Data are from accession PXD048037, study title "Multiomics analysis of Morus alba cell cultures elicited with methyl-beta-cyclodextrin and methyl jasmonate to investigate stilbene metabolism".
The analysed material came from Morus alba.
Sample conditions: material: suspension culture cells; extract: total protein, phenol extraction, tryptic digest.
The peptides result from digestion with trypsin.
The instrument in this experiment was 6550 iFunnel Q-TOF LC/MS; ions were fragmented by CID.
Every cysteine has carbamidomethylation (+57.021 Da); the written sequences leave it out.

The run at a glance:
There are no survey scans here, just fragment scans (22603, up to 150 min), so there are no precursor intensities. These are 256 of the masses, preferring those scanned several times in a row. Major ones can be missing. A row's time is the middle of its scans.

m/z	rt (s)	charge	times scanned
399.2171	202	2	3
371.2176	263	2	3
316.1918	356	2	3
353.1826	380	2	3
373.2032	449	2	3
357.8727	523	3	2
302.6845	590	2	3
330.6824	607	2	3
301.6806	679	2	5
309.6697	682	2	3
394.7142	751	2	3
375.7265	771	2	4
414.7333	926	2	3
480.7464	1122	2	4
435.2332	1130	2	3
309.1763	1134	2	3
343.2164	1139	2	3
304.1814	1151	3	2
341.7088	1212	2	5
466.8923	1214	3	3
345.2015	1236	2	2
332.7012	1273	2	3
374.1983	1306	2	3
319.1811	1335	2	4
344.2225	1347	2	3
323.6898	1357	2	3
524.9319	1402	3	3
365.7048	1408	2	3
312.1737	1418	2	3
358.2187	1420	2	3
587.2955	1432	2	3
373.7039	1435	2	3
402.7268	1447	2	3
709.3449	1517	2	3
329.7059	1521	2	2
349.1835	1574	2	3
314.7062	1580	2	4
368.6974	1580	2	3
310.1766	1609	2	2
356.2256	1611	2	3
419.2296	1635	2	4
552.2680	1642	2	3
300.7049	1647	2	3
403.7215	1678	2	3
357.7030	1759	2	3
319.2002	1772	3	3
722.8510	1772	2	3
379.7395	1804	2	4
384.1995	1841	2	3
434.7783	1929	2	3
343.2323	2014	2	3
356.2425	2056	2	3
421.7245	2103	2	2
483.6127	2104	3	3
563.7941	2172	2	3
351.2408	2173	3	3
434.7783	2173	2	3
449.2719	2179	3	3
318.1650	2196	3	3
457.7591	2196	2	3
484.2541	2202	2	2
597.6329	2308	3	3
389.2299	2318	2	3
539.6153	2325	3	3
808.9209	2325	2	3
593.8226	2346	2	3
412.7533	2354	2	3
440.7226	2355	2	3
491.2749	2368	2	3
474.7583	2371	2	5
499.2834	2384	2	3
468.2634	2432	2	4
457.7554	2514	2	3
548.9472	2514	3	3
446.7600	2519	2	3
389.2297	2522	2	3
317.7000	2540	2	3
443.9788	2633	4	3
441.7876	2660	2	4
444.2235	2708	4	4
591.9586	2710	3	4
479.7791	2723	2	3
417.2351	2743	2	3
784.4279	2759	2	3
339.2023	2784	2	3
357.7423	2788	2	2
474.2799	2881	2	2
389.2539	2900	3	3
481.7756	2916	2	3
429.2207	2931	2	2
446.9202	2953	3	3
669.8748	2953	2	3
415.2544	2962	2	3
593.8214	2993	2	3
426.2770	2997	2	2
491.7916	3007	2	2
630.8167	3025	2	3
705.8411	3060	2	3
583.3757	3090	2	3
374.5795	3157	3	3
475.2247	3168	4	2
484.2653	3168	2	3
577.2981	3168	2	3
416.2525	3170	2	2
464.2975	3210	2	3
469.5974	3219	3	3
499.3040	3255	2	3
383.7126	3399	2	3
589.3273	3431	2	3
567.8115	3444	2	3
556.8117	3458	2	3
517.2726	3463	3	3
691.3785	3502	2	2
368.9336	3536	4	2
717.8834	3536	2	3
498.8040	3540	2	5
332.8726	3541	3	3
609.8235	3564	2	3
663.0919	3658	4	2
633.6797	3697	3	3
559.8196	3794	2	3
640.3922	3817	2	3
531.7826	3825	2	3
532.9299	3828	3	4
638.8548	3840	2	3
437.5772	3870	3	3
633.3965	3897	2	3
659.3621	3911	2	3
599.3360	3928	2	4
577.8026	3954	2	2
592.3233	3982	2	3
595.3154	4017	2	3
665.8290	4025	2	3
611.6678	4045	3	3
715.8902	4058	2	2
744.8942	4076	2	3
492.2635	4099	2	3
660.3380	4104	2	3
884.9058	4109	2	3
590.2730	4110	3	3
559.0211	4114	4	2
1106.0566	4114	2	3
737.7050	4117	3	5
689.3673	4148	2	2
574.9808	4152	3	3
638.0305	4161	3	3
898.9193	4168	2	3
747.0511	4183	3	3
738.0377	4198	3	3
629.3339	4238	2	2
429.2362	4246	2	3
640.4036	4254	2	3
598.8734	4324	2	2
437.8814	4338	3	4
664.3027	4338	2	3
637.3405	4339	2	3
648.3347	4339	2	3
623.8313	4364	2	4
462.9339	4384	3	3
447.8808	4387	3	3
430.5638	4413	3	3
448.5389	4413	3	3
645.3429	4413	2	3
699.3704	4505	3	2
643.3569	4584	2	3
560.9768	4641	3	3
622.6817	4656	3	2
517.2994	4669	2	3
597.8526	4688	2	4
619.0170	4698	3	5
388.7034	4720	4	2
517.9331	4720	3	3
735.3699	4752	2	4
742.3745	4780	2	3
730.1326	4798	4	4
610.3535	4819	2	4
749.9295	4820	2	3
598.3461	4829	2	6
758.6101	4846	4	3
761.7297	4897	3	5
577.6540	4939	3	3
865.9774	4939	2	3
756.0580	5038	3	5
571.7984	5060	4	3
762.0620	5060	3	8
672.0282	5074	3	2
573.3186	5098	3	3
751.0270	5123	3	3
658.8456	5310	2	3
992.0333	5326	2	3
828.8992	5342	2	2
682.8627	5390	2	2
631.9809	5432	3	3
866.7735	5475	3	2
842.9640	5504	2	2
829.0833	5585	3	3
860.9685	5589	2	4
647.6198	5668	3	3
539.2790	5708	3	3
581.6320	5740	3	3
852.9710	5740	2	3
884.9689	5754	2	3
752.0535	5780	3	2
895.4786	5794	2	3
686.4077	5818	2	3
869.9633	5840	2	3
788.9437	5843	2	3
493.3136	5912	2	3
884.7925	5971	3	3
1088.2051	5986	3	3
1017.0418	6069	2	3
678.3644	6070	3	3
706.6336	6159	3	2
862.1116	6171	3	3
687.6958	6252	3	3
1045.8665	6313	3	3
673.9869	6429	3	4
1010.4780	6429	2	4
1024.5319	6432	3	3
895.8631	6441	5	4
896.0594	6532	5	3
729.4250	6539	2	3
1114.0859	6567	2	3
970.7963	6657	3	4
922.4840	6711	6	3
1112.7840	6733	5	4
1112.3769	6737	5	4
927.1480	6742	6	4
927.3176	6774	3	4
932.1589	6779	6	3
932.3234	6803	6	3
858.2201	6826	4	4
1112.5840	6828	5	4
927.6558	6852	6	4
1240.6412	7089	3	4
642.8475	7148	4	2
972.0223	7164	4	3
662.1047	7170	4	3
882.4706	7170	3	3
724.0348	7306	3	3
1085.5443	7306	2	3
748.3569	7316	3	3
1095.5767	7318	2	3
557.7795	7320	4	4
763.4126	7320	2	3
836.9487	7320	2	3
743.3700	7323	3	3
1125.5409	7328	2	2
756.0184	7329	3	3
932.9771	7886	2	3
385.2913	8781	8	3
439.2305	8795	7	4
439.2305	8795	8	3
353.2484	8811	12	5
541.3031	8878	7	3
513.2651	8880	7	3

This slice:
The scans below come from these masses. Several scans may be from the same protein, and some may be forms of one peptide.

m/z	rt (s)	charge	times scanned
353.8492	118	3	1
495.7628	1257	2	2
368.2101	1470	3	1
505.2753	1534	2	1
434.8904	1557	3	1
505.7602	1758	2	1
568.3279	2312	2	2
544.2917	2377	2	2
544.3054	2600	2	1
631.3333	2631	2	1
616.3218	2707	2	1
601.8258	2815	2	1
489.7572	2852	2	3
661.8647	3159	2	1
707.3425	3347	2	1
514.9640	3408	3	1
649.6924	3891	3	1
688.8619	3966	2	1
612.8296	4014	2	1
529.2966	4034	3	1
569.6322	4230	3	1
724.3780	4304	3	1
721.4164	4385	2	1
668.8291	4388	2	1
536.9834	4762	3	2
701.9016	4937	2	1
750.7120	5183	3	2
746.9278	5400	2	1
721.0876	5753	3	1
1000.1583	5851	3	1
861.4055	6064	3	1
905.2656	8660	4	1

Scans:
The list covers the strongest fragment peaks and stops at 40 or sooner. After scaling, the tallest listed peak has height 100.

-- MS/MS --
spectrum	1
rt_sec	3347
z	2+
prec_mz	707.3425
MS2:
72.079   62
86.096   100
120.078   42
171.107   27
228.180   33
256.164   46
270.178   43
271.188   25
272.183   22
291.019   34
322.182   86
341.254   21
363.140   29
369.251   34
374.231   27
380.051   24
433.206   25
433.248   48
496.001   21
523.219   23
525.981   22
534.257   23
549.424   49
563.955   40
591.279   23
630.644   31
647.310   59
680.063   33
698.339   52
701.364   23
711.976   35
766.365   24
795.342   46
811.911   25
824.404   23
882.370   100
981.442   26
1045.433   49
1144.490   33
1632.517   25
Suggested sequence: IGVVYSGM[Oxidation]GPDFR (0.99)
Source protein: Proteasome subunit alpha type (L484_009634, W9R4F2, Morus notabilis)
Matched peaks:
* 882.370 = y8
* 86.096 = Imm-L/I
* 322.182 = y2
* 72.079 = Imm-V
* 698.339 = precursor-H2O²⁺
* 1045.433 = y9
* 795.342 = y7
* 256.164 = internal GVV
* 270.178 = b3
* 120.078 = Imm-F
* 369.251 = b4
* 1144.490 = y10
* 523.219 = y9²⁺
* 534.257 = y4
* 591.279 = y5
* 341.254 = a4

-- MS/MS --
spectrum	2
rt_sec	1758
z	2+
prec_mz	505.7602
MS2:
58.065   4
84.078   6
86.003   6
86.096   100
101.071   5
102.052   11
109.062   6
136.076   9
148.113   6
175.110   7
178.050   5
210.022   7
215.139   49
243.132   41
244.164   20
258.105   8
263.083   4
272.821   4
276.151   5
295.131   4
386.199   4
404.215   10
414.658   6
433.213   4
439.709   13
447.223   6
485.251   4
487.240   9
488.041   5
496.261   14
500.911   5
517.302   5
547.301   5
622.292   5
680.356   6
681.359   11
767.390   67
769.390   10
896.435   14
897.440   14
Suggested sequence: no confident match

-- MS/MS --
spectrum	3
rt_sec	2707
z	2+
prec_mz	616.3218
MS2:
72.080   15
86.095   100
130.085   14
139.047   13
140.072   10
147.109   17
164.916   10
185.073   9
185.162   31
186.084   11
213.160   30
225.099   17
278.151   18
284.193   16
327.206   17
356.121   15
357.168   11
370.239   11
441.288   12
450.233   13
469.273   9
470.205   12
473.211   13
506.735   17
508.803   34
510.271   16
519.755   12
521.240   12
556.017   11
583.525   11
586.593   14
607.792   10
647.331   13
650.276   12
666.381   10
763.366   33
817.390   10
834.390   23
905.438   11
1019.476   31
Suggested sequence: LVNAALENEMK (0.99)
Source protein: BolA-like protein 2 (L484_012189, W9RJ29, Morus notabilis)
Matched peaks:
* 86.095 = Imm-L/I
* 763.366 = y6
* 185.162 = a2
* 1019.476 = y9
* 213.160 = b2
* 834.390 = y7
* 278.151 = y2
* 327.206 = b3
* 72.080 = Imm-V
* 130.085 = y1-NH3
* 521.240 = y4
* 650.276 = y5
* 905.438 = y8
* 817.390 = y7-NH3
* 469.273 = b5

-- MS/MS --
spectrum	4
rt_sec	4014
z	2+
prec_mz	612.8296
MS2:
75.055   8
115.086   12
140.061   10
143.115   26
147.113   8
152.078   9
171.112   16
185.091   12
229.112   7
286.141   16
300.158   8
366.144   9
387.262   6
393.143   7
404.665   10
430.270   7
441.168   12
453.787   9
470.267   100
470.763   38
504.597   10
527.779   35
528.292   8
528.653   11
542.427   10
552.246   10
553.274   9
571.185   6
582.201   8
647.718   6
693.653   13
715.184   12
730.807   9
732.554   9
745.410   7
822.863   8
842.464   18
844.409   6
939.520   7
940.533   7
Suggested sequence: unidentified

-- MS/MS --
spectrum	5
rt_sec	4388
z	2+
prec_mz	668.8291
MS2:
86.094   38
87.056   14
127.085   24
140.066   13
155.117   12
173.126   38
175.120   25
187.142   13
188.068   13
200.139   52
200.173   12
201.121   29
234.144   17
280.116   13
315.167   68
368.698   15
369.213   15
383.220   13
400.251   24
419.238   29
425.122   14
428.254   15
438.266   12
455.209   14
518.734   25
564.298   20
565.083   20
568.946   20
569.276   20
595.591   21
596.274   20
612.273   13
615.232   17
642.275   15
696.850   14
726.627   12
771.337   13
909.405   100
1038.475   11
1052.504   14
Suggested sequence: SINLPYDDPFR (0.95)
Source protein: SHSP domain-containing protein (L484_016474, W9QR81, Morus notabilis)
Matched peaks:
* 909.405 = y7
* 315.167 = b3
* 173.126 = a2
* 86.094 = Imm-L/I
* 419.238 = y3
* 201.121 = b2
* 175.120 = y1
* 428.254 = b4
* 455.209 = y7²⁺
* 87.056 = Imm-N

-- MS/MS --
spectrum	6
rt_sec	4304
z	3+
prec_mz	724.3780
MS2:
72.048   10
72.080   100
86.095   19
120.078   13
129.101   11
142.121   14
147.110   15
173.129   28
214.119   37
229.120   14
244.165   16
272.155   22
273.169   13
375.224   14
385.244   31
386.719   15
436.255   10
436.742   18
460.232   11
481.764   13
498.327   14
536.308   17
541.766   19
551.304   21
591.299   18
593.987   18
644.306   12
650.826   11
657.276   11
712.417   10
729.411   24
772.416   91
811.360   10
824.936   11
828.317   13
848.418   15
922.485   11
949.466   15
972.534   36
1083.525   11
Suggested sequence: VNPESKDRTPGLGFEAVEPK with an M+1 precursor (0.30) / something unlisted (0.70)
Matched peaks:
* 72.080 = Imm-V
* 214.119 = b2
* 272.155 = y5²⁺
* 86.095 = Imm-L/I
* 591.299 = b11²⁺
* 244.165 = y2
* 147.110 = y1
* 120.078 = Imm-F
* 129.101 = y1-H2O

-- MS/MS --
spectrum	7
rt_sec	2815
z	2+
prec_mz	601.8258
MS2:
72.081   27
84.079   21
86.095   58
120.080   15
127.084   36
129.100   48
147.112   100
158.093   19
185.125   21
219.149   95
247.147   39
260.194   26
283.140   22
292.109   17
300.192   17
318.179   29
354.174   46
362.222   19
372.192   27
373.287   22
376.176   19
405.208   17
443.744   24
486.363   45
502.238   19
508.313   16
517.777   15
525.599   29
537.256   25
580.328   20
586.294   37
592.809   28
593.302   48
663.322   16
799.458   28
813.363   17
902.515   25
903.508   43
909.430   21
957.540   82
Suggested sequence: EK[Carbamyl]ACNALLLK (0.80) / [Carbamyl]-EKACNALLLK (0.05)
Source protein: a variant or close relative of phosphopyruvate hydratase (L484_003561, W9RDF9, Morus notabilis)
Matched peaks for the leading candidate:
* 147.112 = y1
* 86.095 = Imm-L/I
* 354.174 = b3-H2O
* 486.363 = y4
* 372.192 = b3
* 260.194 = y2
* 902.515 = y8
* 283.140 = b2-H2O
* 373.287 = y3
* 813.363 = b7-NH3

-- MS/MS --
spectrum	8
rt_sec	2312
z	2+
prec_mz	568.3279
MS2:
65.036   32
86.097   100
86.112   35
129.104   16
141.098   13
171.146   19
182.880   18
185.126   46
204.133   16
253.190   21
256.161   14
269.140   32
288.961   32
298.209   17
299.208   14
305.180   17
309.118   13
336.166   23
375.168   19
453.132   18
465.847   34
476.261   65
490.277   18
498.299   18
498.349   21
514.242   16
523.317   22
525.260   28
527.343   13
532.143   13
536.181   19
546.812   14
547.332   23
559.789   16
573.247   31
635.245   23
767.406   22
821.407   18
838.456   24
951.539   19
Suggested sequence: IAIAK[Carbamyl]AGYTGK (0.90)
Source protein: phosphopyruvate hydratase (L484_003561, W9RDF9, Morus notabilis)
Matched peaks:
* 86.097 = Imm-L/I
* 476.261 = y9²⁺
* 185.126 = b2
* 525.260 = y5
* 838.456 = y8
* 523.317 = b5-NH3
* 767.406 = y7
* 951.539 = y9
* 821.407 = y8-NH3
* 305.180 = y3
* 298.209 = b3
* 204.133 = y2

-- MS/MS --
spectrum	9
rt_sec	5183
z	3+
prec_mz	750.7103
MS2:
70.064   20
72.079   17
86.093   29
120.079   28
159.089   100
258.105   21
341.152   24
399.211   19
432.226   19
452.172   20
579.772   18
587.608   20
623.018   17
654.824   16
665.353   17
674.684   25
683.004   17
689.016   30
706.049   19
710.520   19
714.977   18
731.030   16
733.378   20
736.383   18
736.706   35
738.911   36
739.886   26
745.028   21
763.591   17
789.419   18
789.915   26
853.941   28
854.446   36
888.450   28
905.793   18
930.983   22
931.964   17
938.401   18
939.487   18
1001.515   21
Suggested sequence: ADWK[Carbamyl]ETPAAHVIELDVPGMK (0.40) / something unlisted (0.60)
Source protein: SHSP domain-containing protein (L484_016474, W9QR81, Morus notabilis), if the peptide is right
Matched peaks:
* 159.089 = Imm-W
* 738.911 = y14²⁺
* 854.446 = y16²⁺ isotope
* 853.941 = y16²⁺
* 888.450 = y8
* 789.915 = y15²⁺ isotope
* 930.983 = y17-NH3²⁺
* 1001.515 = y9
* 745.028 = precursor-NH3³⁺
* 70.064 = Imm-P
* 432.226 = y4
* 789.419 = y15²⁺
* 939.487 = y17²⁺
* 72.079 = Imm-V

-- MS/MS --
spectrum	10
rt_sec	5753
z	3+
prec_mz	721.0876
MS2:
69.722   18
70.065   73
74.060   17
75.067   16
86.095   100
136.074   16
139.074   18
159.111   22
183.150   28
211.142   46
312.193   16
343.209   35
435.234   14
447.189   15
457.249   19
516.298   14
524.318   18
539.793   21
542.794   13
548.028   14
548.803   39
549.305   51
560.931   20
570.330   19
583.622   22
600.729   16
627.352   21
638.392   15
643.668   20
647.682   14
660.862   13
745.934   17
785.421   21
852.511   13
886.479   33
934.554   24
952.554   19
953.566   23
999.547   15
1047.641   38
Suggested sequence: AVFLVHLATIPITGTGINPAR (0.90)
Source protein: Putative aquaporin PIP1-4 (L484_024265, W9QHC5, Morus notabilis)
Matched peaks:
* 86.095 = Imm-L/I
* 70.065 = Imm-P
* 549.305 = y11²⁺ isotope
* 211.142 = internal IP
* 548.803 = y11²⁺
* 1047.641 = b10-H2O
* 343.209 = y3
* 886.479 = y9
* 183.150 = internal IP-CO
* 934.554 = b9-H2O
* 539.793 = y11-H2O²⁺
* 785.421 = y8
* 627.352 = y6
* 952.554 = b9
* 457.249 = y4
* 570.330 = y5
* 524.318 = b10-H2O²⁺
* 74.060 = Imm-T
* 638.392 = b12²⁺
* 999.547 = y10

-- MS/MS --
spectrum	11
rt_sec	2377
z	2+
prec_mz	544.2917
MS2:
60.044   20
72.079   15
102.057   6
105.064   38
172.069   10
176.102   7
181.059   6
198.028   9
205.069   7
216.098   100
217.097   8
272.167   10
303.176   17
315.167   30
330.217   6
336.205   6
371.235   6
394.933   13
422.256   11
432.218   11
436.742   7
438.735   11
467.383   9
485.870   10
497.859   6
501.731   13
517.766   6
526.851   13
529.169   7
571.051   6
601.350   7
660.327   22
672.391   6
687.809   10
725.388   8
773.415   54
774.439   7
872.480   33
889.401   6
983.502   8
Suggested sequence: SQVLDLEQR (0.99)
Source protein: Uncharacterized protein (L484_009331, W9R374, Morus notabilis)
Matched peaks:
* 216.098 = b2
* 773.415 = y6
* 872.480 = y7
* 315.167 = b3
* 660.327 = y5
* 60.044 = a1
* 303.176 = y2
* 72.079 = Imm-V
* 432.218 = y3
* 983.502 = y8-NH3
* 436.742 = y7²⁺

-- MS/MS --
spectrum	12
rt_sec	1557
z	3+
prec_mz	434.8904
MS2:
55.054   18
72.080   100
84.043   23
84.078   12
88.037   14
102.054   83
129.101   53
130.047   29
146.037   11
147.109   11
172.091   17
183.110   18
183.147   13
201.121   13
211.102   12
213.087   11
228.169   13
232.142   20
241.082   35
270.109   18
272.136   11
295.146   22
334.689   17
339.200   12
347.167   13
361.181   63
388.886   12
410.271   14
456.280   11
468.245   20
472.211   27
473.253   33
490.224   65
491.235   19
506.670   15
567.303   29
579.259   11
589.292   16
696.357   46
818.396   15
Suggested sequence: EEVKVEVEEGR (0.99)
Source protein: Uncharacterized protein (L484_000338, W9T1P1, Morus notabilis)
Matched peaks:
* 72.080 = Imm-V
* 102.054 = a1
* 490.224 = y4
* 361.181 = y3
* 696.357 = b6-H2O
* 241.082 = b2-H2O
* 473.253 = y8²⁺
* 567.303 = b5-H2O
* 472.211 = y4-H2O
* 84.043 = Imm-E-H2O
* 295.146 = y5²⁺
* 468.245 = b4-H2O
* 232.142 = y2
* 172.091 = y3-H2O²⁺
* 589.292 = y5
* 228.169 = internal VK
* 456.280 = internal EVKV

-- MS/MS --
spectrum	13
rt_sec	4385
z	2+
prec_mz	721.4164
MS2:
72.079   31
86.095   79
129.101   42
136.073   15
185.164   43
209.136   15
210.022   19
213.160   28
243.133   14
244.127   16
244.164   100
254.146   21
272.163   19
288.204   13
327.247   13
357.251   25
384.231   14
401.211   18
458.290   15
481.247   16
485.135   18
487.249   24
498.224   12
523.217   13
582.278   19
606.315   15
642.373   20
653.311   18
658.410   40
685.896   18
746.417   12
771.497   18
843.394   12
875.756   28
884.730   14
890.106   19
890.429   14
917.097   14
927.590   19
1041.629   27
Suggested sequence: ASLENGVLTVTIPK (0.98)
Source protein: Uncharacterized protein (L484_000338, W9T1P1, Morus notabilis)
Matched peaks:
* 244.164 = y2
* 86.095 = Imm-L/I
* 185.164 = internal VL-CO
* 129.101 = y1-H2O
* 658.410 = y6
* 72.079 = Imm-V
* 213.160 = internal VL
* 1041.629 = y10
* 357.251 = y3
* 254.146 = b3-H2O
* 642.373 = y12²⁺
* 272.163 = b3
* 927.590 = y9
* 401.211 = b4
* 771.497 = y7
* 685.896 = y13²⁺
* 458.290 = y4
* 243.133 = internal LE
* 498.224 = b5-NH3

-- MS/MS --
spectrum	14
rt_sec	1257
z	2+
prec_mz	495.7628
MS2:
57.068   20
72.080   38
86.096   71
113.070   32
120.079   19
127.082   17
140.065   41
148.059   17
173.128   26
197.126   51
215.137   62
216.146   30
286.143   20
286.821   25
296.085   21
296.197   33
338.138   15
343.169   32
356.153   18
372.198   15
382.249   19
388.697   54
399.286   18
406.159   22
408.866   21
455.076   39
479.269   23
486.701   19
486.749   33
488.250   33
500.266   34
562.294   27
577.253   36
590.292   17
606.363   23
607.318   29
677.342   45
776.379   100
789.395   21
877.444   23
Suggested sequence: LTVDATTNR (0.95)
Source protein: Inositol-1-monophosphatase (L484_004271, W9RJH3, Morus notabilis)
Matched peaks:
* 776.379 = y7
* 86.096 = Imm-L/I
* 215.137 = b2
* 388.697 = y7²⁺
* 197.126 = b2-H2O
* 72.080 = Imm-V
* 500.266 = b5
* 486.749 = precursor-H2O²⁺
* 296.197 = b3-H2O
* 562.294 = y5
* 877.444 = y8
* 372.198 = y3-H2O

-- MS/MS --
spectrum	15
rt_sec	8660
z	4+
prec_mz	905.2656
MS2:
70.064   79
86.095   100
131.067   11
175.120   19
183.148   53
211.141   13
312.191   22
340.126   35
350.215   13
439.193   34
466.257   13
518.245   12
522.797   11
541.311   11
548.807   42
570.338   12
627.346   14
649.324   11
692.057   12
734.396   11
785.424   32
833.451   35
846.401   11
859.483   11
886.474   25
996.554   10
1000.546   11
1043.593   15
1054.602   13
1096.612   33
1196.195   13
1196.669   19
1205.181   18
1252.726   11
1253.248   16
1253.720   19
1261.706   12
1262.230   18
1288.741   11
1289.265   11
Against scan 10, this peptide measures about 1456.79 Da heavier. Shared peaks include that scan's y5, y6, y8, y9 and y11²⁺.
Suggested sequence: DSHVPILAPLPIGFAVFLVHLATIPITGTGINPAR (0.90)
Source protein: Putative aquaporin PIP1-4 (L484_024265, W9QHC5, Morus notabilis)
Matched peaks:
* 86.095 = Imm-L/I
* 70.064 = Imm-P
* 548.807 = y11²⁺
* 340.126 = b3
* 833.451 = b8
* 439.193 = b4
* 1096.612 = y11
* 785.424 = y8
* 886.474 = y9
* 312.191 = internal TIP
* 175.120 = y1
* 1253.720 = b12
* 1205.181 = b23²⁺
* 1043.593 = b10
* 627.346 = y6
* 1054.602 = b31³⁺
* 1196.195 = b23-H2O²⁺
* 350.215 = internal LVH
* 518.245 = b5-H2O
* 1261.706 = b24²⁺
* 570.338 = y5
* 1252.726 = b24-H2O²⁺
* 649.324 = b6

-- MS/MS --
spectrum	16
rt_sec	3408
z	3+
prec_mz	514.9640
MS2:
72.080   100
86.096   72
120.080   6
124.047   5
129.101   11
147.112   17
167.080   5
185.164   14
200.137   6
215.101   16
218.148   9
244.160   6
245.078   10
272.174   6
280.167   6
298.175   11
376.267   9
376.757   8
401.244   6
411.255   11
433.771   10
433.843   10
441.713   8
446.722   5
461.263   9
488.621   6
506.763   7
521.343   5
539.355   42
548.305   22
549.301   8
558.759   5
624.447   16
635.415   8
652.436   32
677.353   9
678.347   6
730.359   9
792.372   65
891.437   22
Suggested sequence: KLPSILVDESSVQK (0.99)
Source protein: Proteasome subunit alpha type (L484_009634, W9R4F2, Morus notabilis)
Matched peaks:
* 72.080 = Imm-V
* 86.096 = Imm-L/I
* 792.372 = y7
* 539.355 = b5
* 652.436 = b6
* 891.437 = y8
* 548.305 = y5
* 147.112 = y1
* 624.447 = a6
* 215.101 = internal VD
* 129.101 = y1-H2O
* 298.175 = internal LPS
* 245.078 = internal DE
* 433.771 = b8²⁺
* 677.353 = y6
* 461.263 = y4
* 635.415 = b6-NH3
* 280.167 = internal LPS-H2O
* 521.343 = b5-H2O

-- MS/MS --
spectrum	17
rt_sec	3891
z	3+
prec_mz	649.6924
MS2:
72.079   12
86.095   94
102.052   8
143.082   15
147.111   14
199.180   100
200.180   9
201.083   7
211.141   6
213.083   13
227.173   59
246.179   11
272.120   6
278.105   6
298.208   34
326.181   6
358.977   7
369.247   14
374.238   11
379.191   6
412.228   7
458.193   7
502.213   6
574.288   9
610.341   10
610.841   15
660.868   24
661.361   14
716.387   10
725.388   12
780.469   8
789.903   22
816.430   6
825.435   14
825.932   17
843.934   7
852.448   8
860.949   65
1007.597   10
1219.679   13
Suggested sequence: LIAAEETPDGGLVGHLQVK (0.99)
Source protein: alpha-D-xyloside xylohydrolase (L484_014667, W9SB70, Morus notabilis)
Matched peaks:
* 199.180 = a2
* 86.095 = Imm-L/I
* 860.949 = y17²⁺
* 227.173 = b2
* 298.208 = b3
* 660.868 = y13²⁺
* 789.903 = y15²⁺
* 143.082 = internal AA
* 369.247 = b4
* 147.111 = y1
* 825.435 = b8
* 1219.679 = y12
* 725.388 = y14²⁺
* 72.079 = Imm-V
* 374.238 = y3
* 246.179 = y2
* 716.387 = y14-H2O²⁺
* 1007.597 = y10
* 610.341 = y12²⁺
* 852.448 = y17-NH3²⁺
* 780.469 = y7
* 816.430 = y16-H2O²⁺

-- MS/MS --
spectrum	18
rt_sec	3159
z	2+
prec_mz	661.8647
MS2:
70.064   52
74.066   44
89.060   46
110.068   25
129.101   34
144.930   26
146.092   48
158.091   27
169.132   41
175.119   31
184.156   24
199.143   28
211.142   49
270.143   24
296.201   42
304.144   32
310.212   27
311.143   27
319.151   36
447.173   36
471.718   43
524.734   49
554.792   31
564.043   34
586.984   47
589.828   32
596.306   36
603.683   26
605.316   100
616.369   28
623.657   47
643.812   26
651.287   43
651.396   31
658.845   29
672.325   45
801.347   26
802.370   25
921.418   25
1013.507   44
Suggested sequence: IPVVLEPKPDES (0.99)
Source protein: Protease Do-like 1 (L484_020508, W9SPU6, Morus notabilis)
Matched peaks:
* 605.316 = y11²⁺
* 70.064 = Imm-P
* 211.142 = b2
* 672.325 = y6
* 1013.507 = y9
* 447.173 = y4
* 596.306 = y11-H2O²⁺
* 651.396 = b6
* 310.212 = b3
* 801.347 = y7

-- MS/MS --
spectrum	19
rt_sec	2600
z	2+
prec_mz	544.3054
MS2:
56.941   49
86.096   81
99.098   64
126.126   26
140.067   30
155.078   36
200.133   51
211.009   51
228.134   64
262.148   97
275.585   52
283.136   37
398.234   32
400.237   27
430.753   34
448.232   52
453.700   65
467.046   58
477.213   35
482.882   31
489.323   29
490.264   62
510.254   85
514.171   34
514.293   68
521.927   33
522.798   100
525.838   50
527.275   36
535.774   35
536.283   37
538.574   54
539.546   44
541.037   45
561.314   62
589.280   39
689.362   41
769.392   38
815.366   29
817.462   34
Suggested sequence: LNK[Carbamyl]QIWSR (0.85) / something unlisted (0.15)
Source protein: 60S ribosomal protein L31 (L484_005476, W9QLF2, Morus notabilis)
Matched peaks:
* 262.148 = y2
* 86.096 = Imm-L/I
* 228.134 = b2
* 561.314 = y4
* 448.232 = y3
* 689.362 = y5

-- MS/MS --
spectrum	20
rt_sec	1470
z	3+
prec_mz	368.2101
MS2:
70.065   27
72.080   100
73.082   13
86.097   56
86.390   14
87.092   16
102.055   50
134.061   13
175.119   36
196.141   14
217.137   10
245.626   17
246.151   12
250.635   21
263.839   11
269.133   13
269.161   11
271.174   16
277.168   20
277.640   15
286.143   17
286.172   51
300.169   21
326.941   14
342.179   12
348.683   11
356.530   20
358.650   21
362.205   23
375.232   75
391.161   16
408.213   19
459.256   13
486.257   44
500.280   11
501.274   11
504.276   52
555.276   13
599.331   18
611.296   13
Suggested sequence: LKEEVESIR (0.95)
Source protein: Uncharacterized protein (L484_009331, W9R374, Morus notabilis)
Matched peaks:
* 72.080 = Imm-V
* 375.232 = y3
* 86.097 = Imm-L/I
* 504.276 = y4
* 102.055 = Imm-E
* 486.257 = y8-H2O²⁺
* 175.119 = y1
* 362.205 = precursor-H2O³⁺
* 250.635 = b4²⁺
* 300.169 = b5²⁺
* 408.213 = b7²⁺
* 599.331 = b5
* 271.174 = y2-NH3
* 73.082 = Imm-V isotope
* 500.280 = b4

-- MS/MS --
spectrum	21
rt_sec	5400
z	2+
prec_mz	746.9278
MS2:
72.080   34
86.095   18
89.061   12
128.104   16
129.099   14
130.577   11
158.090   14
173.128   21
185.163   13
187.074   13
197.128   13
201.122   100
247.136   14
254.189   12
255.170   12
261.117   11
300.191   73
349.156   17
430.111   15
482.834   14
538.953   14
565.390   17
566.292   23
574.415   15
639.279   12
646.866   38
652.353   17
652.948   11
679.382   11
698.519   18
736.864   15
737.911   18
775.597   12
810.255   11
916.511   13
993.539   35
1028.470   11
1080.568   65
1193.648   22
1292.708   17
Suggested sequence: TVVLSGGSLIDYLR (0.85) / something unlisted (0.15)
Source protein: Probable 6-phosphogluconolactonase (L484_001657, W9QUG6, Morus notabilis)
Matched peaks:
* 201.122 = b2
* 300.191 = b3
* 1080.568 = y10
* 646.866 = y12²⁺
* 993.539 = y9
* 72.080 = Imm-V
* 566.292 = y4
* 1193.648 = y11
* 173.128 = a2
* 86.095 = Imm-L/I
* 737.911 = precursor-H2O²⁺
* 1292.708 = y12
* 158.090 = y1-NH3
* 679.382 = y5

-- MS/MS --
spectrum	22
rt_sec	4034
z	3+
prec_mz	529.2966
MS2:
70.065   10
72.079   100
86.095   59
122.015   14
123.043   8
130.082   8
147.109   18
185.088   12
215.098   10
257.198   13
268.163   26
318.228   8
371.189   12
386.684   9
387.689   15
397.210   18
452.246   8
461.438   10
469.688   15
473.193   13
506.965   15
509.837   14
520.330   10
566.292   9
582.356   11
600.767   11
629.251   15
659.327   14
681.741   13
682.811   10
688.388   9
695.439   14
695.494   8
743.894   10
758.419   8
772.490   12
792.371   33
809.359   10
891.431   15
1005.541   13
Suggested sequence: K[Carbamyl]LPSILVDESSVQK (0.25) / [Carbamyl]-KLPSILVDESSVQK (0.05) / something unlisted (0.70)
Source protein: Proteasome subunit alpha type (L484_009634, W9R4F2, Morus notabilis), if the peptide is right
Matched peaks for the leading candidate:
* 72.079 = Imm-V
* 86.095 = Imm-L/I
* 792.371 = y7
* 268.163 = b2-NH3
* 387.689 = y7-H2O²⁺
* 891.431 = y8
* 659.327 = y6-H2O
* 695.439 = b6
* 257.198 = a2
* 582.356 = b5
* 70.065 = Imm-P
* 452.246 = b4-NH3

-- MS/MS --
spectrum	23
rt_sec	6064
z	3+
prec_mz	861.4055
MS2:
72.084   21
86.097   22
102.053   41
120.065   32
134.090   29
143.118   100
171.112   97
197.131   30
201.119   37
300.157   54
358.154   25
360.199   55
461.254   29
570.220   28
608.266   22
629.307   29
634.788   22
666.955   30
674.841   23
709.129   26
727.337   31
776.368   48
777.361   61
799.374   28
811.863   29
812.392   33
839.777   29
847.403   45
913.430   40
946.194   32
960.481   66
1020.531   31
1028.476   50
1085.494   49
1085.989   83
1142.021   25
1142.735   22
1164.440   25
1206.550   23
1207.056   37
Suggested sequence: AVELDTESDGAEIQAALAEWTGQR, carrying a sodium ion in place of a proton (+21.982 Da) at an undetermined site (0.40) / something unlisted (0.60)
Source protein: Glutaredoxin (L484_020532, W9SBA6, Morus notabilis), if the peptide is right
Matched peaks:
* 143.118 = a2
* 171.112 = b2
* 1085.989 = y20²⁺ isotope
* 960.481 = y8
* 360.199 = y3
* 300.157 = b3
* 1085.494 = y20²⁺
* 776.368 = y6
* 847.403 = y7
* 1207.056 = y22²⁺ isotope
* 461.254 = y4
* 629.307 = b6
* 1142.021 = y21²⁺
* 1206.550 = y22²⁺
* 86.097 = Imm-L/I
* 72.084 = Imm-V

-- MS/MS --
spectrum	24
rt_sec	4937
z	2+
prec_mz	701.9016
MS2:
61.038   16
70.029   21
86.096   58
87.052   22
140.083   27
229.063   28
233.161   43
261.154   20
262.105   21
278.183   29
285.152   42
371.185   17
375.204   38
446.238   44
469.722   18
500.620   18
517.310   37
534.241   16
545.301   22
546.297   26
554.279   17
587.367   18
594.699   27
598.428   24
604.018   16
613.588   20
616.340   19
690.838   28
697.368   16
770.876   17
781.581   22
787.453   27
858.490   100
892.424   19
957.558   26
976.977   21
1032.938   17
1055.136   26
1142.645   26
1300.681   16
Suggested sequence: LFNAVAAEDLIVK (0.99)
Source protein: Thiamine thiazole synthase, chloroplastic (THI1, W9S2E9, Morus notabilis)
Matched peaks:
* 858.490 = y8
* 86.096 = Imm-L/I
* 446.238 = b4
* 233.161 = a2
* 285.152 = internal NAV
* 375.204 = b3
* 517.310 = a5
* 787.453 = y7
* 957.558 = y9
* 1142.645 = y11
* 545.301 = b5
* 616.340 = b6
* 587.367 = y5

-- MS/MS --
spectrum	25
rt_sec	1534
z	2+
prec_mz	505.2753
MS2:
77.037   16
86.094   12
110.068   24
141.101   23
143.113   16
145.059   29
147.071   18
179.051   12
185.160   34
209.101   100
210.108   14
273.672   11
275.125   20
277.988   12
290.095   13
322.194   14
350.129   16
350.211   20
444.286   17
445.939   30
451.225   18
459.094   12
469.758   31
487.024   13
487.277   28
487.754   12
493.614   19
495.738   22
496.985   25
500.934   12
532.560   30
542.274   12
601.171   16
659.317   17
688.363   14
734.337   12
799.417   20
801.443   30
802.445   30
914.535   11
Suggested sequence: AHLEN[Deamidated]GVLR (0.95)
Source protein: SHSP domain-containing protein (L484_016474, W9QR81, Morus notabilis)
Matched peaks:
* 209.101 = b2
* 469.758 = y8²⁺
* 802.445 = y7 isotope
* 801.443 = y7
* 451.225 = b4
* 444.286 = y4
* 688.363 = y6
* 322.194 = b3
* 86.094 = Imm-L/I

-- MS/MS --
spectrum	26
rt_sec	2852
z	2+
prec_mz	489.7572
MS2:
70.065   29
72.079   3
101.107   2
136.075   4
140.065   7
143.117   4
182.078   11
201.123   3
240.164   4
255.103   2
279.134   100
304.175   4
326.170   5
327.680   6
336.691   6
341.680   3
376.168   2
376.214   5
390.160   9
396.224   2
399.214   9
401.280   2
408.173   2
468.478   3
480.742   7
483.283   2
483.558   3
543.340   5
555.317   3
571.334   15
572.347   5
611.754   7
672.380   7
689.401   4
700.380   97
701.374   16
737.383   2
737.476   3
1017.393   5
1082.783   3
Suggested sequence: FRAPVEPY (0.95)
Source protein: phosphopyruvate hydratase (L484_003561, W9RDF9, Morus notabilis)
Matched peaks:
* 279.134 = y2
* 700.380 = b6
* 70.065 = Imm-P
* 571.334 = b5
* 182.078 = y1
* 390.160 = y3-H2O
* 399.214 = b7²⁺
* 480.742 = precursor-H2O²⁺
* 672.380 = a6
* 543.340 = a5
* 326.170 = internal PVE
* 136.075 = Imm-Y
* 304.175 = b2
* 72.079 = Imm-V
* 341.680 = b6-H2O²⁺
* 408.173 = y3

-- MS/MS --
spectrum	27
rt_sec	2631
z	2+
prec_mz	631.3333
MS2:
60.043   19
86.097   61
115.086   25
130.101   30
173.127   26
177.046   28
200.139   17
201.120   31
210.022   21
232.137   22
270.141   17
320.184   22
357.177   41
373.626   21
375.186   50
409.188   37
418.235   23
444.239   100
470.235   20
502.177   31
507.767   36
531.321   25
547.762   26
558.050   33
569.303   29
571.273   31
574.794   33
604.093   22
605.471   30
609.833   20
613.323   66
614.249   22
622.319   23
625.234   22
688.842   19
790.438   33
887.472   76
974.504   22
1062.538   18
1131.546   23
Suggested sequence: LSSSPCVLVSGR (0.99)
Source protein: Heat shock protein 90 (L484_020019, W9SBQ7, Morus notabilis)
Matched peaks:
* 444.239 = y8²⁺
* 887.472 = y8
* 86.097 = Imm-L/I
* 375.186 = b4
* 357.177 = b4-H2O
* 790.438 = y7
* 574.794 = y11²⁺
* 201.120 = b2
* 173.127 = a2
* 531.321 = y5
* 622.319 = precursor-H2O²⁺
* 418.235 = y4
* 1131.546 = y11-NH3
* 232.137 = y2
* 974.504 = y9
* 614.249 = b6-H2O
* 60.043 = Imm-S
* 270.141 = b3-H2O

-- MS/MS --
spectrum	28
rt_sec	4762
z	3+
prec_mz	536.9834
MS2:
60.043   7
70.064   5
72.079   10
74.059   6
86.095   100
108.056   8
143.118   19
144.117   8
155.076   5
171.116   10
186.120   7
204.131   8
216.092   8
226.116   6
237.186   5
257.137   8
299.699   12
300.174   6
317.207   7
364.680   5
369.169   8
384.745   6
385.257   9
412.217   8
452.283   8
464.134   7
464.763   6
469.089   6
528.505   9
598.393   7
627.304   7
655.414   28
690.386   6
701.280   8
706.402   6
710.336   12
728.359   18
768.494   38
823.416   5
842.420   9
Suggested sequence: AVENVNTIIGPALIGK (0.99)
Source protein: phosphopyruvate hydratase (L484_003561, W9RDF9, Morus notabilis)
Matched peaks:
* 86.095 = Imm-L/I
* 768.494 = y8
* 655.414 = y7
* 143.118 = a2
* 728.359 = b7
* 299.699 = y6²⁺
* 710.336 = b7-H2O
* 171.116 = b2
* 72.079 = Imm-V
* 204.131 = y2
* 452.283 = internal PALIG
* 627.304 = b6
* 598.393 = y6
* 226.116 = internal GPA
* 74.059 = y1²⁺
* 823.416 = b8-H2O
* 70.064 = Imm-P

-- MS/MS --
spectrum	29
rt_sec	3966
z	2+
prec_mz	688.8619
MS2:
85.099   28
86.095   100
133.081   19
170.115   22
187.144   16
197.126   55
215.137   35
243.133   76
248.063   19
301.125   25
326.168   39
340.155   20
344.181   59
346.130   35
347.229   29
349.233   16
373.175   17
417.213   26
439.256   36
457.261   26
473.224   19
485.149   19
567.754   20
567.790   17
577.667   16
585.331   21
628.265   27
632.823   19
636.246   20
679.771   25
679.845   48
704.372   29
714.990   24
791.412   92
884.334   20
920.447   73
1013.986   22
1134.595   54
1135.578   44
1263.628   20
Suggested sequence: IETLESEVESLK (0.99)
Source protein: Peroxisomal and mitochondrial division factor 2 (L484_021397, W9RHF1, Morus notabilis)
Matched peaks:
* 86.095 = Imm-L/I
* 791.412 = y7
* 243.133 = b2
* 920.447 = y8
* 344.181 = b3
* 1134.595 = y10
* 679.845 = precursor-H2O²⁺
* 326.168 = b3-H2O
* 439.256 = b4-H2O
* 215.137 = a2
* 704.372 = y6
* 347.229 = y3
* 457.261 = b4
* 1263.628 = y11
* 473.224 = internal ETLE
* 567.790 = y10²⁺

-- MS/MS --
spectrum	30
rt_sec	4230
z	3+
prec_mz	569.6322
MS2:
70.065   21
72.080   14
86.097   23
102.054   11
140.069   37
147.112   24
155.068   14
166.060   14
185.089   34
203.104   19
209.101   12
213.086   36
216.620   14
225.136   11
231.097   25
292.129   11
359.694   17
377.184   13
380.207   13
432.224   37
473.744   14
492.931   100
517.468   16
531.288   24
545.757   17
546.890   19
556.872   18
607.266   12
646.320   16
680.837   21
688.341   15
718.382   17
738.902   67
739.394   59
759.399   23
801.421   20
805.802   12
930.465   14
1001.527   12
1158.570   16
Suggested sequence: ETPAAHVIELDVPGMK (0.90)
Source protein: SHSP domain-containing protein (L484_016474, W9QR81, Morus notabilis)
Matched peaks:
* 492.931 = y14³⁺
* 738.902 = y14²⁺
* 432.224 = y4
* 213.086 = b2-H2O
* 231.097 = b2
* 147.112 = y1
* 531.288 = y5
* 759.399 = y7
* 86.097 = Imm-L/I
* 70.065 = Imm-P
* 801.421 = b8-H2O
* 203.104 = a2
* 1158.570 = b11-H2O
* 646.320 = y6
* 688.341 = b7-H2O
* 216.620 = y4²⁺
* 72.080 = Imm-V
* 930.465 = b9-H2O
* 380.207 = y7²⁺
* 209.101 = internal AH
* 1001.527 = y9
* 102.054 = a1

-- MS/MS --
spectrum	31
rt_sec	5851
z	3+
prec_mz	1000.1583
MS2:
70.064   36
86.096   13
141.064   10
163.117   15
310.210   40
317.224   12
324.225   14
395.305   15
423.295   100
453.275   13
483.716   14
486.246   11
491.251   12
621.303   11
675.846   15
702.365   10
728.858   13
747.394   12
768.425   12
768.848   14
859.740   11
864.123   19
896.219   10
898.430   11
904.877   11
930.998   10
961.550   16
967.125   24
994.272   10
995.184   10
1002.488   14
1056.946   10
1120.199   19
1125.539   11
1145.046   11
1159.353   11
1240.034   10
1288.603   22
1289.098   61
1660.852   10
Suggested sequence: no confident match

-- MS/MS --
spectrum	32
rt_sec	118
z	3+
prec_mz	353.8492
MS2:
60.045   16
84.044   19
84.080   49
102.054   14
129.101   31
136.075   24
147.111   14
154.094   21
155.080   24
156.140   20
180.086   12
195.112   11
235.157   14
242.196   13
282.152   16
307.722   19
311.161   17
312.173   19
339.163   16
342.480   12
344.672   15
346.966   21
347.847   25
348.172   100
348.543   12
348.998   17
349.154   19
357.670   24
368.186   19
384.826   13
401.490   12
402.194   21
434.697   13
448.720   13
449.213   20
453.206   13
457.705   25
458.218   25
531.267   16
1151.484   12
Suggested sequence: KQAEQYHR (0.85) / something unlisted (0.15)
Source protein: Proteasome subunit alpha type (L484_009634, W9R4F2, Morus notabilis)
Matched peaks:
* 348.172 = precursor-NH3³⁺
* 84.080 = Imm-K-NH3
* 458.218 = y3-NH3
* 347.847 = precursor-H2O³⁺
* 457.705 = y7-NH3²⁺
* 136.075 = Imm-Y
* 357.670 = y5-H2O²⁺
* 402.194 = y6²⁺
* 84.044 = Imm-E-H2O
* 312.173 = y2
* 102.054 = Imm-E
* 434.697 = b7-NH3²⁺

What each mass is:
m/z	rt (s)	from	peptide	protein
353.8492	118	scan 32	KQAEQYHR	Proteasome subunit alpha type (W9R4F2)
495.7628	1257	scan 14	LTVDATTNR	Inositol-1-monophosphatase (W9RJH3)
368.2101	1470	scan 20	LKEEVESIR	Uncharacterized protein (W9R374)
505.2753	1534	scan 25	AHLEN[Deamidated]GVLR	SHSP domain-containing protein (W9QR81)
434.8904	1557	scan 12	EEVKVEVEEGR	Uncharacterized protein (W9T1P1)
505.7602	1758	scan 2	unknown	-
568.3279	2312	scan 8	IAIAK[Carbamyl]AGYTGK	phosphopyruvate hydratase (W9RDF9)
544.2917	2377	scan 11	SQVLDLEQR	Uncharacterized protein (W9R374)
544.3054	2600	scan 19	LNK[Carbamyl]QIWSR	60S ribosomal protein L31 (W9QLF2)
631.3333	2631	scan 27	LSSSPCVLVSGR	Heat shock protein 90 (W9SBQ7)
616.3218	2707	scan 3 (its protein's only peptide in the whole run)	LVNAALENEMK	BolA-like protein 2 (W9RJ29) (rests on one peptide)
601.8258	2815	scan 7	EK[Carbamyl]ACNALLLK (site uncertain)	a variant or close relative of phosphopyruvate hydratase (W9RDF9)
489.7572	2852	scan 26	FRAPVEPY	phosphopyruvate hydratase (W9RDF9)
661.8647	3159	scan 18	IPVVLEPKPDES	Protease Do-like 1 (W9SPU6)
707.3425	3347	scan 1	IGVVYSGM[Oxidation]GPDFR	Proteasome subunit alpha type (W9R4F2)
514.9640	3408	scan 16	KLPSILVDESSVQK	Proteasome subunit alpha type (W9R4F2)
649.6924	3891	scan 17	LIAAEETPDGGLVGHLQVK	alpha-D-xyloside xylohydrolase (W9SB70)
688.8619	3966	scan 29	IETLESEVESLK	Peroxisomal and mitochondrial division factor 2 (W9RHF1)
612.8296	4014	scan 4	unknown	-
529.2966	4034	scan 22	K[Carbamyl]LPSILVDESSVQK (only a guess)	Proteasome subunit alpha type (W9R4F2), if the peptide is right
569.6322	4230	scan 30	ETPAAHVIELDVPGMK	SHSP domain-containing protein (W9QR81)
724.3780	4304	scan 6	VNPESKDRTPGLGFEAVEPK with an M+1 precursor (only a guess)	-
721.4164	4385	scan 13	ASLENGVLTVTIPK	Uncharacterized protein (W9T1P1)
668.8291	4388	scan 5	SINLPYDDPFR	SHSP domain-containing protein (W9QR81)
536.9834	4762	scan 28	AVENVNTIIGPALIGK	phosphopyruvate hydratase (W9RDF9)
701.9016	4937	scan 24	LFNAVAAEDLIVK	THI1
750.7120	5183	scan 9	ADWK[Carbamyl]ETPAAHVIELDVPGMK (only a guess)	SHSP domain-containing protein (W9QR81), if the peptide is right
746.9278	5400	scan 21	TVVLSGGSLIDYLR	Probable 6-phosphogluconolactonase (W9QUG6)
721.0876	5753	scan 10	AVFLVHLATIPITGTGINPAR	Putative aquaporin PIP1-4 (W9QHC5)
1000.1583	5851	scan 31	unknown	-
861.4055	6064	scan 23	AVELDTESDGAEIQAALAEWTGQR with a sodium ion in place of a proton (+21.982 Da); the site is not settled (only a guess)	Glutaredoxin (W9SBA6), if the peptide is right
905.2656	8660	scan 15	DSHVPILAPLPIGFAVFLVHLATIPITGTGINPAR	Putative aquaporin PIP1-4 (W9QHC5)

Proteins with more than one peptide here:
- Scans 1, 16 and 32: 3 peptides of Proteasome subunit alpha type (L484_009634, W9R4F2, Morus notabilis). These scans cover residues 51-64, 72-84 and 92-99 of its 238 residues. Scan 22 may belong here too.
- Scans 5, 25 and 30: 3 peptides of SHSP domain-containing protein (L484_016474, W9QR81, Morus notabilis). These scans cover residues 39-49, 76-91 and 150-158 of its 194 residues. Scan 9 may belong here too.
- Scans 7, 8, 26 and 28: 4 peptides of phosphopyruvate hydratase (L484_003561, W9RDF9, Morus notabilis) or of its close relatives.
- Scans 10 and 15: 2 peptides of Putative aquaporin PIP1-4 (L484_024265, W9QHC5, Morus notabilis). These scans cover residues 205-239 of its 287 residues.
- Scans 11 and 20: 2 peptides of Uncharacterized protein (L484_009331, W9R374, Morus notabilis). These scans cover residues 303-311 and 1188-1196 of its 1381 residues.
- Scans 12 and 13: 2 peptides of Uncharacterized protein (L484_000338, W9T1P1, Morus notabilis). These scans cover residues 74-84 and 130-143 of its 161 residues.